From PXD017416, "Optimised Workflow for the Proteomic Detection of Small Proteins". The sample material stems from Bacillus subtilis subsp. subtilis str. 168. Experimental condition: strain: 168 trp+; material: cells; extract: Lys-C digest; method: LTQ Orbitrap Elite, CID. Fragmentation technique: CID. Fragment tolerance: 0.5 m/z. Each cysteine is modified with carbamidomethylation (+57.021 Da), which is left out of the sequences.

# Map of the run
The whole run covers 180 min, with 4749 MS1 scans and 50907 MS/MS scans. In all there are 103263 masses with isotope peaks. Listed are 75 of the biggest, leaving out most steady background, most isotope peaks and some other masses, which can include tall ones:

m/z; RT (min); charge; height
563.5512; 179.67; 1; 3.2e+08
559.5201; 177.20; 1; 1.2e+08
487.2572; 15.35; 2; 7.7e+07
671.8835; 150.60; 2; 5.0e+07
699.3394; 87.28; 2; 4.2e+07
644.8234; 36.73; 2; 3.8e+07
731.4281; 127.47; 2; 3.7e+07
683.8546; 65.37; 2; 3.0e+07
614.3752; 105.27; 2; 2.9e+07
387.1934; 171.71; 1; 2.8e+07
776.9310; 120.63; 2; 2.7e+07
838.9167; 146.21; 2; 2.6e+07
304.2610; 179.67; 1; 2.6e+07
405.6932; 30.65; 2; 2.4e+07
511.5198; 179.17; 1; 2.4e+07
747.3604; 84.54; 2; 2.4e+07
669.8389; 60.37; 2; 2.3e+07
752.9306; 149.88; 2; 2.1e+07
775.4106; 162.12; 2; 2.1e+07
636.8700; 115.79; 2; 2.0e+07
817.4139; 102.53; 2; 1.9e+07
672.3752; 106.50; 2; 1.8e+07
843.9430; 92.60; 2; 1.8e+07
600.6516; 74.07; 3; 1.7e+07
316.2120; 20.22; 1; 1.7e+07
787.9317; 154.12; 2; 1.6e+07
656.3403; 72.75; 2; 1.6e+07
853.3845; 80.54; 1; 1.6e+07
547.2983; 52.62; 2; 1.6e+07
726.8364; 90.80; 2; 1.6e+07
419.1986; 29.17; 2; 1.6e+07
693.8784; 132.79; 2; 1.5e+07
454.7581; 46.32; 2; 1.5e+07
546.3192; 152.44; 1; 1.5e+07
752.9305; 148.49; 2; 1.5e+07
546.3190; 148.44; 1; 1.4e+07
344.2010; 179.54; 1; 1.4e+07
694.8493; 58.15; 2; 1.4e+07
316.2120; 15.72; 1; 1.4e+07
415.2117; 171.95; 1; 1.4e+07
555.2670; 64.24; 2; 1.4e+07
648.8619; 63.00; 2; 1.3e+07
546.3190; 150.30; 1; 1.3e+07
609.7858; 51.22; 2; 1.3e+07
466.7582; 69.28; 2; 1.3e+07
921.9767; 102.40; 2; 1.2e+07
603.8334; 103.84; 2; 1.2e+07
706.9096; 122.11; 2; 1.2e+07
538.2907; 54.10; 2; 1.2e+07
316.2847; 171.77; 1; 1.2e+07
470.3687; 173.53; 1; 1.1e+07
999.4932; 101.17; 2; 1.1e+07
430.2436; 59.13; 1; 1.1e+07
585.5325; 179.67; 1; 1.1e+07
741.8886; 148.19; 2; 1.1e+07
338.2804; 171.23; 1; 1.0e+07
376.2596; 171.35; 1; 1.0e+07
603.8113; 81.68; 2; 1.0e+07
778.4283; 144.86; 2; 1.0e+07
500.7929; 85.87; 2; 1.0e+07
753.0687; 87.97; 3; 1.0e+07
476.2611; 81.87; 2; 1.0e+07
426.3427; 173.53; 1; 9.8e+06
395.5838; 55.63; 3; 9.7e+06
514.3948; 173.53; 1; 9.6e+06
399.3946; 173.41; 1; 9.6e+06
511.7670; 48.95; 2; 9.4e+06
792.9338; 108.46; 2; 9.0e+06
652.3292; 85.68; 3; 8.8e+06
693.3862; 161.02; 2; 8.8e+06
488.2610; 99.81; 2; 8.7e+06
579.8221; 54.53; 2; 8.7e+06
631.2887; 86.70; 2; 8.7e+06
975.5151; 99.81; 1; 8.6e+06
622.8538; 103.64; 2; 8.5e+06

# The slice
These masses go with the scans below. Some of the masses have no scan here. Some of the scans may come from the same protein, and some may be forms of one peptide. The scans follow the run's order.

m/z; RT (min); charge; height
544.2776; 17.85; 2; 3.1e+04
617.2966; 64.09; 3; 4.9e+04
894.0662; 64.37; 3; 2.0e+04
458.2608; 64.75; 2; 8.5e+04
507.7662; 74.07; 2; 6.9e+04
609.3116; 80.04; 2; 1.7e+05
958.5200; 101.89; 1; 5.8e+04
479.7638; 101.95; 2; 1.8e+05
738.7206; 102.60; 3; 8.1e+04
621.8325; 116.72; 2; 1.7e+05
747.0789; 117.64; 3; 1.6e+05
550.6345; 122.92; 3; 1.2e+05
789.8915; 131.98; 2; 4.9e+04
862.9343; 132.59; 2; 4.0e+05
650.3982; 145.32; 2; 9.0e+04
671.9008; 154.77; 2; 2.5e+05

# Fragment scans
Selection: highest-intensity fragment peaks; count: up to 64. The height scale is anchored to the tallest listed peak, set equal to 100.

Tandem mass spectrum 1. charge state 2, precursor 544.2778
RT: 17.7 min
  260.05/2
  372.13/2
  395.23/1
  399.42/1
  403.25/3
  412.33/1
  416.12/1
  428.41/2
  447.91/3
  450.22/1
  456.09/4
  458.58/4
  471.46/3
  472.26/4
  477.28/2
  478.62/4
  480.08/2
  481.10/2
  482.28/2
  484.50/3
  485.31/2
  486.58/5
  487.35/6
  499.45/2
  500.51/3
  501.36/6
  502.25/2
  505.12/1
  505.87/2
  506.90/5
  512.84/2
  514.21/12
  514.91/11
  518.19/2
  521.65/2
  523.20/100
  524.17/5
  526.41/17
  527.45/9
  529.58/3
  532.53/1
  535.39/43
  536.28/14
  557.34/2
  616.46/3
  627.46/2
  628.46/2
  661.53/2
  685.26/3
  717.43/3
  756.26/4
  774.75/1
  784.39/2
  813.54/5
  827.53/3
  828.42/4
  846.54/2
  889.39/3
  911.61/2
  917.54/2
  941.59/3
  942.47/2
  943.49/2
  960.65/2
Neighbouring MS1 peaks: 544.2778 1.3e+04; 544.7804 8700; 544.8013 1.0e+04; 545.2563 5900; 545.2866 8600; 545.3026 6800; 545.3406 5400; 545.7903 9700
Proposed peptide: [+43.0058]-AQQTNVAGQK - 90%
From: Uncharacterized protein YxjH (yxjH, P42319)
Annotation:
403.25,y4
616.46,y6
717.43,y7
487.35,y9 2+
472.26,b4
685.26,b6
756.26,b7
813.54,b8
941.59,b9
827.53,y8-H2O
828.42,y8-NH3
535.39,precursor-H2O 2+
942.47,b9 isotope

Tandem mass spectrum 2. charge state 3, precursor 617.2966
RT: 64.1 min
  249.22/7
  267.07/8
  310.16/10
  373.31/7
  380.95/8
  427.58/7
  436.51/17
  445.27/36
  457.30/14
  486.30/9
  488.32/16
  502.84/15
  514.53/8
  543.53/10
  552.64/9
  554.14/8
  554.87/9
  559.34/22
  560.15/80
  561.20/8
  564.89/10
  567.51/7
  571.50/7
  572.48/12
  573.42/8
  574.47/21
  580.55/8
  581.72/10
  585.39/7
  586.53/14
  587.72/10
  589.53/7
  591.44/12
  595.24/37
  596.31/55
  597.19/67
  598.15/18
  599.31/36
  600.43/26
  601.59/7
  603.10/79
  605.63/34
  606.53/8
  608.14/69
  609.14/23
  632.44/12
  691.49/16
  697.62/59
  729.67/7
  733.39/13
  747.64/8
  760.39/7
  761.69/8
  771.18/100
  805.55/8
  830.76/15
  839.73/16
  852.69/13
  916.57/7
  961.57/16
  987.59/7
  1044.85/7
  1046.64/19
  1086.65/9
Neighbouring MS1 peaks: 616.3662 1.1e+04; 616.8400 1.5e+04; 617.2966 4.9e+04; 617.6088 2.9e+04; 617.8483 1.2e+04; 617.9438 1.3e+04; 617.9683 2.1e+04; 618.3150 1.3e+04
Proposed peptide: [+43.0058]-EHFYIIDEQNNTRK - 80%
From: Sigma-w pathway protein YsdB (ysdB, P94520), if the peptide is right
Annotation:
632.44,y5
760.39,y6
380.95,y6 2+
445.27,y7 2+
502.84,y8 2+
559.34,y9 2+
373.31,y9 3+
697.62,y11 2+
771.18,y12 2+
514.53,y12 3+
839.73,y13 2+
560.15,y13 3+
310.16,b2
457.30,b3
733.39,b5
961.57,b7
852.69,b13 2+

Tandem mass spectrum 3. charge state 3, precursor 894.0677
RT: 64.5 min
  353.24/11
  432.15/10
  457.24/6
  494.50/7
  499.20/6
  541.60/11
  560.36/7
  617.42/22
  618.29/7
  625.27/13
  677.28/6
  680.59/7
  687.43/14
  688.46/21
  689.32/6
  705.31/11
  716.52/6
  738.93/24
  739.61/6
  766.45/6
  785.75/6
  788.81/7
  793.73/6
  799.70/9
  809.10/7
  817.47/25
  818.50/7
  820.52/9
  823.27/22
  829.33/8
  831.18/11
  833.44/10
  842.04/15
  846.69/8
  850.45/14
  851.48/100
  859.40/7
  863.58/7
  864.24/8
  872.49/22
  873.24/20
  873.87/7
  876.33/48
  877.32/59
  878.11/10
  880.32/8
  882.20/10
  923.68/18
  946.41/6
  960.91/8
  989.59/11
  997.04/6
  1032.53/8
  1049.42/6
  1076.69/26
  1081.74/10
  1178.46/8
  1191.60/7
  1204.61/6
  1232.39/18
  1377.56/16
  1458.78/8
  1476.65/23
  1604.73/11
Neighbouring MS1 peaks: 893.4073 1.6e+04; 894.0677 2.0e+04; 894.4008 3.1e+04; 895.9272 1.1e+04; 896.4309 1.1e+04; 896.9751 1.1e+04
Proposed peptide: no peptide assigned

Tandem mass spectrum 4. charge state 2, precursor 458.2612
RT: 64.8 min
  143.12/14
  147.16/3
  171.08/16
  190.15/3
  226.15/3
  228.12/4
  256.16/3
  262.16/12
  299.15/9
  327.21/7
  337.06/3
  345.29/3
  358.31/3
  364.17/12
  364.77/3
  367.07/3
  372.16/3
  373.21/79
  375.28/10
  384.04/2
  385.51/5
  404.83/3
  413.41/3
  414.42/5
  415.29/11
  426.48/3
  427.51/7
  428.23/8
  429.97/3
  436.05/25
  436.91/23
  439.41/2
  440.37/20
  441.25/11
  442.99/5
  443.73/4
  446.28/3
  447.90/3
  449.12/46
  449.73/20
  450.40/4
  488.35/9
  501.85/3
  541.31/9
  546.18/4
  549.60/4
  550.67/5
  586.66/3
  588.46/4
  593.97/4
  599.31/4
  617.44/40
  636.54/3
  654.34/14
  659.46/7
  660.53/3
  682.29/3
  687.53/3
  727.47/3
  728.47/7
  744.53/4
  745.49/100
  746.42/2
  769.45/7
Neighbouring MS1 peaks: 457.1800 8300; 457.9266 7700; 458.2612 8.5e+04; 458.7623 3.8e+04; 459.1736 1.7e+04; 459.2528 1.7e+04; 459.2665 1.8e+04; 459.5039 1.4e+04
Proposed peptide: GIQELIDK - 99%
From: Ribonuclease PH (rph, P28619)
Annotation:
147.16,y1
262.16,y2
375.28,y3
488.35,y4
617.44,y5
745.49,y6
373.21,y6 2+
171.08,b2
299.15,b3
428.23,b4
541.31,b5
654.34,b6
769.45,b7
599.31,y5-H2O
727.47,y6-H2O
143.12,a2
449.12,precursor-H2O 2+
746.42,y6 isotope

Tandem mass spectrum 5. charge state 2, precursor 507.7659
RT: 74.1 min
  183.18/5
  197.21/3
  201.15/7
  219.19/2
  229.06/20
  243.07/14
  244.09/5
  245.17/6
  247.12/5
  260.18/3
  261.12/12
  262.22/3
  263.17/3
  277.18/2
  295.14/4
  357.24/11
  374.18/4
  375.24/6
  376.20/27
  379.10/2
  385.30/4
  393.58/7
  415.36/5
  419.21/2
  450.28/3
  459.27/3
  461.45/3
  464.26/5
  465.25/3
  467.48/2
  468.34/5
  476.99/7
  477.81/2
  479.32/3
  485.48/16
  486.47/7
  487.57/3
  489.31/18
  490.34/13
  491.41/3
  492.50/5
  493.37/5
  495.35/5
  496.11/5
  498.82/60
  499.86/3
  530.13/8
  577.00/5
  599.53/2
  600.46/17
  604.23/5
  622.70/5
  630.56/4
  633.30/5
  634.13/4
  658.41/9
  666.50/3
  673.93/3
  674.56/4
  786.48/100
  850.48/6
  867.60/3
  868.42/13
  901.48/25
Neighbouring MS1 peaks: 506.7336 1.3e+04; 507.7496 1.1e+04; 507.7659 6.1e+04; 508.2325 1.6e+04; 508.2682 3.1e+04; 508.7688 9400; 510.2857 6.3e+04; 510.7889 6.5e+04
Proposed peptide: IDWDQPIK - 99%
From: Sigma-w pathway protein YsdB (ysdB, P94520)
Annotation:
260.18,y2
357.24,y3
485.48,y4
600.46,y5
786.48,y6
901.48,y7
229.06,b2
415.36,b3
530.13,b4
658.41,b5
868.42,b7
468.34,y4-NH3
850.48,b7-H2O
201.15,a2
243.07,y4 2+ or y2-NH3
498.82,precursor-H2O 2+
486.47,y4 isotope

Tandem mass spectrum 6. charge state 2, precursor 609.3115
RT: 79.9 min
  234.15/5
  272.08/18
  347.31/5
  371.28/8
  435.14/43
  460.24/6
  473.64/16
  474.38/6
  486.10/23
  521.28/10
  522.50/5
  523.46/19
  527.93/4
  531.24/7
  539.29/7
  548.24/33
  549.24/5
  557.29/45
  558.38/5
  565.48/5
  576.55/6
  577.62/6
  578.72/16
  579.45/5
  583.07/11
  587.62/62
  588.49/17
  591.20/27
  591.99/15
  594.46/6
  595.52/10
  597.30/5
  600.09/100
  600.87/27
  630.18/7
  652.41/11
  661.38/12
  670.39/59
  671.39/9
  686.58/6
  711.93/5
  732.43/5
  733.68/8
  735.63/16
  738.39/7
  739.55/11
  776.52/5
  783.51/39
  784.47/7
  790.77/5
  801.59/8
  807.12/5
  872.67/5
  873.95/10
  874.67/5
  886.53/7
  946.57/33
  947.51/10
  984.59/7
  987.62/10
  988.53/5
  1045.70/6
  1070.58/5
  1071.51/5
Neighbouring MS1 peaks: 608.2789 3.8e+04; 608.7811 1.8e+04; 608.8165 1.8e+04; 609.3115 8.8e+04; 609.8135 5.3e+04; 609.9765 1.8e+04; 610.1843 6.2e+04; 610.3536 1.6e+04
Proposed peptide: [+43.0058]-EVYLLADHSK - 90%
From: HTH-type transcriptional regulator IolR (iolR, P46337)
Annotation:
234.15,y2
371.28,y3
557.29,y5
670.39,y6
783.51,y7
946.57,y8
1045.70,y9
523.46,y9 2+
272.08,b2
435.14,b3
548.24,b4
661.38,b5
732.43,b6
984.59,b8
1071.51,b9
539.29,y5-H2O
652.41,y6-H2O
600.09,precursor-H2O 2+
549.24,b4 isotope
558.38,y5 isotope
671.39,y6 isotope
784.47,y7 isotope
947.51,y8 isotope

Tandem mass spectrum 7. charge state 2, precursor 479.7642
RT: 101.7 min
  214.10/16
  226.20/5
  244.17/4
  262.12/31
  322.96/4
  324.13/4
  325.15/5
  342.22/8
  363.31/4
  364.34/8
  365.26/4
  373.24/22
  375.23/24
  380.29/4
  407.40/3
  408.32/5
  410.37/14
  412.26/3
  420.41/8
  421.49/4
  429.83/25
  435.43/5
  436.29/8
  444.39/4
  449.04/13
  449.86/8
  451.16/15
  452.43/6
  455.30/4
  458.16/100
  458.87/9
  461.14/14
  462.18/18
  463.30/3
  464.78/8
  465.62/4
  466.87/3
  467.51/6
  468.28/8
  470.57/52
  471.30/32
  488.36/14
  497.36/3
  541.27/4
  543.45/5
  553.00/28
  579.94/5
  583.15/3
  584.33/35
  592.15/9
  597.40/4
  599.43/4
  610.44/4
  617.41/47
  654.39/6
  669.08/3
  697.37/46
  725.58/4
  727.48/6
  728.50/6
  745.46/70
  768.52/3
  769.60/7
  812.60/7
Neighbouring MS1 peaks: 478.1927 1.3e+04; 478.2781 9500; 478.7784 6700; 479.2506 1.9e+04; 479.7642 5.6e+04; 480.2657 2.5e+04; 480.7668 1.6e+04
Compared with scan 4, this peptide measures about 43.01 Da heavier. Shared peaks include that scan's y2, y3, y4, y5, y6 and y6 2+. Shifted by that mass: scan 4's b2 to 214.10, b3 to 342.22, b5 to 584.33, b6 to 697.37.
Proposed peptide: [+43.0058]-GIQELIDK - 85%
From: Ribonuclease PH (rph, P28619)
Annotation:
262.12,y2
375.23,y3
488.36,y4
617.41,y5
745.46,y6
373.24,y6 2+
429.83,y7 2+
214.10,b2
342.22,b3
584.33,b5
697.37,b6
244.17,y2-H2O
599.43,y5-H2O
727.48,y6-H2O
364.34,y6-H2O 2+
324.13,b3-H2O
325.15,b3-NH3
470.57,precursor-H2O 2+

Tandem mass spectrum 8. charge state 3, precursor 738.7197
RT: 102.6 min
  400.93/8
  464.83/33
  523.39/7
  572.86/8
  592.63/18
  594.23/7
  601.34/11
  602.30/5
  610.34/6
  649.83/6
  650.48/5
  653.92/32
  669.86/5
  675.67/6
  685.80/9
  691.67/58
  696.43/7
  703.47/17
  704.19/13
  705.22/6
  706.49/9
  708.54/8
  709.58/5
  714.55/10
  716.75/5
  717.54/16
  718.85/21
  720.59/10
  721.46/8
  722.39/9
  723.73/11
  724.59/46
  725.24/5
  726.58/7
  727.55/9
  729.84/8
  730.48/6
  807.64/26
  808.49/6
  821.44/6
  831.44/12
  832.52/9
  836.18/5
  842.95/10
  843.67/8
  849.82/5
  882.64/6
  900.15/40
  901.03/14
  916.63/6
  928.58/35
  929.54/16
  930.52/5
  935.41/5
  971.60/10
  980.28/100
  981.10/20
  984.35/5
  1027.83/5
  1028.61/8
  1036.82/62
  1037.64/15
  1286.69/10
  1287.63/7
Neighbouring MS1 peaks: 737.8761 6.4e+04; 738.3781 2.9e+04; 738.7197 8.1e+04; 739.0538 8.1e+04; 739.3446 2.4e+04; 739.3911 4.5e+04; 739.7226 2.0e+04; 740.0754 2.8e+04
Proposed peptide: [+43.0058]-VICNASVEDRVPPFLRGGGK - 85%
From: Ribonuclease PH (rph, P28619)
Annotation:
831.44,y8
928.58,y9
464.83,y9 2+
592.63,y11 2+
649.83,y12 2+
714.55,y13 2+
807.64,y15 2+
842.95,y16 2+
900.15,y17 2+
980.28,y18 2+
653.92,y18 3+
1036.82,y19 2+
691.67,y19 3+
601.34,b5
916.63,b8
594.23,b10 2+
1286.69,b11
717.54,y7-NH3
602.30,b5 isotope
929.54,y9 isotope
1287.63,b11 isotope

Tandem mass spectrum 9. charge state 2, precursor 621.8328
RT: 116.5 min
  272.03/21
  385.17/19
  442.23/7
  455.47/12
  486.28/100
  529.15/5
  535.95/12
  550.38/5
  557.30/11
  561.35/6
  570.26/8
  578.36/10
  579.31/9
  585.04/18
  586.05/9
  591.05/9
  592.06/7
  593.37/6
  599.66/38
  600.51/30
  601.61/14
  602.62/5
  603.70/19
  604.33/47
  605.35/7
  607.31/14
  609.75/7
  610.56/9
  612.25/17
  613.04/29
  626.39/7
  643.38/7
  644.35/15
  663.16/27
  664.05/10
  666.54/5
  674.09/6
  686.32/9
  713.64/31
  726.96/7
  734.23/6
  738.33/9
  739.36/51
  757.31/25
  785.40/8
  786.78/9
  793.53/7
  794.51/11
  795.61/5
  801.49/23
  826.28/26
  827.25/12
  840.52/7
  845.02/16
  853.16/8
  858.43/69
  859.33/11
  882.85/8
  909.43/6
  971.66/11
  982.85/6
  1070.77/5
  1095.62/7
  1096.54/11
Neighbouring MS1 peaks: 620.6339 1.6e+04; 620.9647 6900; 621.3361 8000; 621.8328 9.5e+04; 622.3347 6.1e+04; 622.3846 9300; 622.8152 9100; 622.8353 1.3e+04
Proposed peptide: [+43.0058]-EVLGDSLPELK - 90%
From: Ribonuclease PH (rph, P28619)
Annotation:
486.28,y4
686.32,y6
801.49,y7
858.43,y8
971.66,y9
535.95,y10 2+
272.03,b2
385.17,b3
442.23,b4
557.30,b5
644.35,b6
757.31,b7
1096.54,b10
840.52,y8-H2O
626.39,b6-H2O
739.36,b7-H2O
529.15,a5
613.04,precursor-H2O 2+
859.33,y8 isotope

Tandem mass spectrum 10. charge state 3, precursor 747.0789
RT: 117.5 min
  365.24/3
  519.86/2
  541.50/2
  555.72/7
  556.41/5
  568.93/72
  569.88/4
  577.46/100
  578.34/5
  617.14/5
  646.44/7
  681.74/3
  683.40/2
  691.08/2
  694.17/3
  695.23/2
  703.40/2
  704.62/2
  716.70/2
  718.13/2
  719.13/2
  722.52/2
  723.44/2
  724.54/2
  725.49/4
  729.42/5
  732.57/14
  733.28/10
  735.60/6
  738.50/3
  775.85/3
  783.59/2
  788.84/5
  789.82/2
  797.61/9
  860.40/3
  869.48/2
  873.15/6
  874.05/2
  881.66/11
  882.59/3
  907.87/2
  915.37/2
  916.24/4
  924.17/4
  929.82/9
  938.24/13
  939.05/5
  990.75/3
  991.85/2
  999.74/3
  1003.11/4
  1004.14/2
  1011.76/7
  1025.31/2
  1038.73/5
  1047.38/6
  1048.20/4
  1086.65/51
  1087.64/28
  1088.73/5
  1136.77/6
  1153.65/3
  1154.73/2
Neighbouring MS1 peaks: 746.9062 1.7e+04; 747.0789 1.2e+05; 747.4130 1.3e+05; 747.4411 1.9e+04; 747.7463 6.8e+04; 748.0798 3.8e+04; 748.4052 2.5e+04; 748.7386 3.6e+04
Proposed peptide: [+43.0058]-GREVVRALGGDPETLPAIFAK - 65%
From: Uncharacterized protein YxjH (yxjH, P42319), if the peptide is right
Annotation:
365.24,y3
646.44,y6
1086.65,y10
519.86,b10 2+
1153.65,b11
577.46,b11 2+
797.61,b15 2+
881.66,b17 2+
938.24,b18 2+
1011.76,b19 2+
1087.64,y10 isotope
1154.73,b11 isotope

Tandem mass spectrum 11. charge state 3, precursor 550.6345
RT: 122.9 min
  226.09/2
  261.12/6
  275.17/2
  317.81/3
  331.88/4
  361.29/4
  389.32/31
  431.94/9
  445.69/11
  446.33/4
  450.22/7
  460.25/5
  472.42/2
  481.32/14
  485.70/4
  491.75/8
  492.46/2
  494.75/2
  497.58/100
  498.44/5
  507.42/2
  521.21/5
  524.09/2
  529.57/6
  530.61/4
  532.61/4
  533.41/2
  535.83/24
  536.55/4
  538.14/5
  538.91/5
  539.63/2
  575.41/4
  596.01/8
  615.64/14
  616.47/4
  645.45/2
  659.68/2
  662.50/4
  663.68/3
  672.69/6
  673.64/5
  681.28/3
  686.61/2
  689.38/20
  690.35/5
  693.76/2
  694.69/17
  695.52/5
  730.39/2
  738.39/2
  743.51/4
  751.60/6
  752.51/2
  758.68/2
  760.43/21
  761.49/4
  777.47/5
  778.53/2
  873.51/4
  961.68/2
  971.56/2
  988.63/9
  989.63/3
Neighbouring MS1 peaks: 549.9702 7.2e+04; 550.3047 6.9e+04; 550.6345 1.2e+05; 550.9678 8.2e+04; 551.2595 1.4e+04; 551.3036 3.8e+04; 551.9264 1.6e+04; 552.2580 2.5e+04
Proposed peptide: [+43.0058]-LRHVIDIANDVWR - 80%
From: Uncharacterized protein YxjH (yxjH, P42319), if the peptide is right
Annotation:
361.29,y2
460.25,y3
575.41,y4
689.38,y5
760.43,y6
873.51,y7
988.63,y8
450.22,b3
275.17,b4 2+
662.50,b5
777.47,b6
389.32,b6 2+
445.69,b7 2+
481.32,b8 2+
596.01,b10 2+
690.35,y5 isotope
761.49,y6 isotope
778.53,b6 isotope
989.63,y8 isotope

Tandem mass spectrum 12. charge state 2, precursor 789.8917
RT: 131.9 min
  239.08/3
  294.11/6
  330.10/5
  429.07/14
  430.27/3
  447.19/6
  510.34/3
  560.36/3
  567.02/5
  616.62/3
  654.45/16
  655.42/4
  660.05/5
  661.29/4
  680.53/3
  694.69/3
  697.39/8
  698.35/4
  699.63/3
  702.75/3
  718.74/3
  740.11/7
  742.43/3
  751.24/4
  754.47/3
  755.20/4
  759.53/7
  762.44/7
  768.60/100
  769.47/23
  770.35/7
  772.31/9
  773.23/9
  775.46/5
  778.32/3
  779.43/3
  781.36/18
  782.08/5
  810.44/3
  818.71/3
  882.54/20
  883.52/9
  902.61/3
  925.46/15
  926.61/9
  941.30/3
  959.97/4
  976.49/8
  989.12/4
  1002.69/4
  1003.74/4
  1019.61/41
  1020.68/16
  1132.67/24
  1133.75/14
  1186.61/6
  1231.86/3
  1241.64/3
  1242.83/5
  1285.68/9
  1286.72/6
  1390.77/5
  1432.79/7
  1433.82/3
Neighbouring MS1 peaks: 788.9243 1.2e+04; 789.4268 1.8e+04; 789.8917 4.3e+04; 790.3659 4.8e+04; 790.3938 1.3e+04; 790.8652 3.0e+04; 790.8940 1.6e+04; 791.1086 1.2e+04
Proposed peptide: [+43.0058]-GCSVLHLDFNVFK - 80%
From: Uncharacterized protein YxiG (yxiG, P42299), if the peptide is right
Annotation:
294.11,y2
654.45,y5
769.47,y6
882.54,y7
1019.61,y8
510.34,y8 2+
1132.67,y9
567.02,y9 2+
1231.86,y10
660.05,y11 2+
740.11,y12 2+
447.19,b4
560.36,b5
697.39,b6
810.44,b7
925.46,b8
1186.61,b10
1285.68,b11
1432.79,b12
330.10,b3-H2O
655.42,y5 isotope
698.35,b6 isotope
770.35,y6 isotope
883.52,y7 isotope
926.61,b8 isotope
1020.68,y8 isotope
1133.75,y9 isotope
1286.72,b11 isotope
1433.82,b12 isotope

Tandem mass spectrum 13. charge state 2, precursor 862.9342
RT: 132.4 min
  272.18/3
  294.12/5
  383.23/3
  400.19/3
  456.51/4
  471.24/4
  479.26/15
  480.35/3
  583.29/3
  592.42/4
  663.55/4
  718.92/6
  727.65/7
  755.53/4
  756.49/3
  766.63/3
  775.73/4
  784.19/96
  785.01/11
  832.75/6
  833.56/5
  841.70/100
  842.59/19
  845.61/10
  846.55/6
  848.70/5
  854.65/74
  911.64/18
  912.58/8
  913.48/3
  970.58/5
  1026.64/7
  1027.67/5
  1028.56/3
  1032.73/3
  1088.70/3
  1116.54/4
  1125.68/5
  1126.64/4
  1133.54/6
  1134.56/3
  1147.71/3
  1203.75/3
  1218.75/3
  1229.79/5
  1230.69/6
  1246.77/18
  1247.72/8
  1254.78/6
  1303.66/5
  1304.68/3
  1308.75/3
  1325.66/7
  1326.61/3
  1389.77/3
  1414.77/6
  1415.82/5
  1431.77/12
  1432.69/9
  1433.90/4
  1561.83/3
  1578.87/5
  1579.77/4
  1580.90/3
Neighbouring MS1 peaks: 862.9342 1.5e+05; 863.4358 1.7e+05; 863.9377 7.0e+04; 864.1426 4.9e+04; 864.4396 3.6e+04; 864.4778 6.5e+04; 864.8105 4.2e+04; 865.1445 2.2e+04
Proposed peptide: [+43.0058]-DIQAEVDRYIGQFK - 85%
From: Uncharacterized protein YpjD (ypjD, P42979)
Annotation:
294.12,y2
479.26,y4
592.42,y5
755.53,y6
911.64,y7
456.51,y7 2+
1026.64,y8
1125.68,y9
1254.78,y10
1325.66,y11
663.55,y11 2+
727.65,y12 2+
784.19,y13 2+
272.18,b2
400.19,b3
471.24,b4
970.58,b8
1133.54,b9
1246.77,b10
1303.66,b11
1431.77,b12
1578.87,b13
1308.75,y11-NH3
383.23,b3-NH3
583.29,b5-NH3
1116.54,b9-NH3
1229.79,b10-NH3
1414.77,b12-NH3
1561.83,b13-NH3
1218.75,a10
480.35,y4 isotope
912.58,y7 isotope
1027.67,y8 isotope
1126.64,y9 isotope
1134.56,b9 isotope
1247.72,b10 isotope
1304.68,b11 isotope
1326.61,y11 isotope
1415.82,b12-NH3 isotope
1432.69,b12 isotope
1579.77,b13 isotope

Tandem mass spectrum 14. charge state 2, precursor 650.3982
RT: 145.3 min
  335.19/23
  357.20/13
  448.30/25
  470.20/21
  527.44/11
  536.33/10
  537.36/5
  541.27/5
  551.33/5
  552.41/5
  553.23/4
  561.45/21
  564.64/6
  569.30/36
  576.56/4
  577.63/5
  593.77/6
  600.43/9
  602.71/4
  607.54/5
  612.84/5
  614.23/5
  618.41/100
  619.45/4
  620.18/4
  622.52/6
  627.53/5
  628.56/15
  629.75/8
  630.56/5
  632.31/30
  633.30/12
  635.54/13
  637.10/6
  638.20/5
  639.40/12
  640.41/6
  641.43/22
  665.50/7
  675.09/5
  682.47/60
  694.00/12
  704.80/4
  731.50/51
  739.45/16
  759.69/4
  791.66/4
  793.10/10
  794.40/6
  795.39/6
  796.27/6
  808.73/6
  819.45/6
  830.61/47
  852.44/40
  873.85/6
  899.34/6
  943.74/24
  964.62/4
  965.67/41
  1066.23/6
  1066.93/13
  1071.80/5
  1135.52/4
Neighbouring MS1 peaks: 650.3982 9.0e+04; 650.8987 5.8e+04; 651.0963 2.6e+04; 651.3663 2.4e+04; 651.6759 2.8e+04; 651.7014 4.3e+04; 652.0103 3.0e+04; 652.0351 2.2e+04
Proposed peptide: DLQIVLGLITSK - 99%
From: Uncharacterized protein YxjH (yxjH, P42319)
Annotation:
335.19,y3
448.30,y4
561.45,y5
618.41,y6
731.50,y7
830.61,y8
943.74,y9
1071.80,y10
536.33,y10 2+
357.20,b3
470.20,b4
569.30,b5
682.47,b6
739.45,b7
852.44,b8
965.67,b9
600.43,y6-H2O
527.44,y10-H2O 2+
551.33,b5-H2O
552.41,b5-NH3
665.50,b6-NH3
541.27,a5
641.43,precursor-H2O 2+
619.45,y6 isotope

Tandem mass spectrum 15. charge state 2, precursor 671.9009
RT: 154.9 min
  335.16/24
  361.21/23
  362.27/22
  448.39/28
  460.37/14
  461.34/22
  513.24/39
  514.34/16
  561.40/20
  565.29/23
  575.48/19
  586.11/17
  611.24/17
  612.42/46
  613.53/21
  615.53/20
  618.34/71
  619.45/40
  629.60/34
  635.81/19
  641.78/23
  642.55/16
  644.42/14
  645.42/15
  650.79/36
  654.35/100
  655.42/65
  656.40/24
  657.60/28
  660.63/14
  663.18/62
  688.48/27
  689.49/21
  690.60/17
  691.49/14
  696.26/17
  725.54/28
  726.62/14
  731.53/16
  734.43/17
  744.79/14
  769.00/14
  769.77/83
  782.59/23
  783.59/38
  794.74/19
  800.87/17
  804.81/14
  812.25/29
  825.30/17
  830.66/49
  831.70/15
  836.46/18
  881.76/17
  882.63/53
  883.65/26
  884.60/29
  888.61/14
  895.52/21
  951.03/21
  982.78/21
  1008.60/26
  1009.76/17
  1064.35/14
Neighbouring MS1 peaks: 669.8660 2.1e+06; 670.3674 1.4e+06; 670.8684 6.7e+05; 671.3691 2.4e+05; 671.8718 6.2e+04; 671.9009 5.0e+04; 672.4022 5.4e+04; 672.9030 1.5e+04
Relative to scan 14, this peptide measures about 43.01 Da heavier. Shared peaks include that scan's y3, y4, y5, y6, y7 and y8. Shifted by that mass: that scan's b4 to 513.24, b5 to 612.42, b6 to 725.54, b7 to 782.59, b8 to 895.52.
Proposed peptide: [+43.0058]-DLQIVLGLITSK - 85%
From: Uncharacterized protein YxjH (yxjH, P42319)
Annotation:
335.16,y3
448.39,y4
561.40,y5
618.34,y6
731.53,y7
830.66,y8
513.24,b4
612.42,b5
725.54,b6
782.59,b7
895.52,b8
1008.60,b9
663.18,precursor-H2O 2+
514.34,b4 isotope
613.53,b5 isotope
726.62,b6 isotope
831.70,y8 isotope
1009.76,b9 isotope

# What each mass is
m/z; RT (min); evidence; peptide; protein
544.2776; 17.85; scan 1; [+43.0058]-AQQTNVAGQK; yxjH
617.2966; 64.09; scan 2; [+43.0058]-EHFYIIDEQNNTRK (uncertain); ysdB, if the peptide is right
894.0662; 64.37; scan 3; unlabelled; -
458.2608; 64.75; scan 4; GIQELIDK; rph
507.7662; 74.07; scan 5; IDWDQPIK; ysdB
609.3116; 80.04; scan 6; [+43.0058]-EVYLLADHSK; iolR
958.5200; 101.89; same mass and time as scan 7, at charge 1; [+43.0058]-GIQELIDK; rph
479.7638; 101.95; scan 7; [+43.0058]-GIQELIDK; rph
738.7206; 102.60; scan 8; [+43.0058]-VICNASVEDRVPPFLRGGGK; rph
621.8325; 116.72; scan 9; [+43.0058]-EVLGDSLPELK; rph
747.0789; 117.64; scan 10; [+43.0058]-GREVVRALGGDPETLPAIFAK (uncertain); yxjH, if the peptide is right
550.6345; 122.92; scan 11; [+43.0058]-LRHVIDIANDVWR (uncertain); yxjH, if the peptide is right
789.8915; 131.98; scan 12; [+43.0058]-GCSVLHLDFNVFK (uncertain); yxiG, if the peptide is right
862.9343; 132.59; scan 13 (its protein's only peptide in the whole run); [+43.0058]-DIQAEVDRYIGQFK; ypjD (rests on one peptide)
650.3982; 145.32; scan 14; DLQIVLGLITSK; yxjH
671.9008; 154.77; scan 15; [+43.0058]-DLQIVLGLITSK; yxjH

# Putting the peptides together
- Scans 1, 14 and 15: 2 peptides of Uncharacterized protein YxjH (yxjH, P42319). These scans cover residues 2-11 and 302-313 of its 377 residues. Scans 10 and 11 may belong here too.
- Scans 4, 7, 8 and 9: 3 peptides of Ribonuclease PH (rph, P28619). These scans cover residues 37-56, 225-232 and 235-245 of its 245 residues.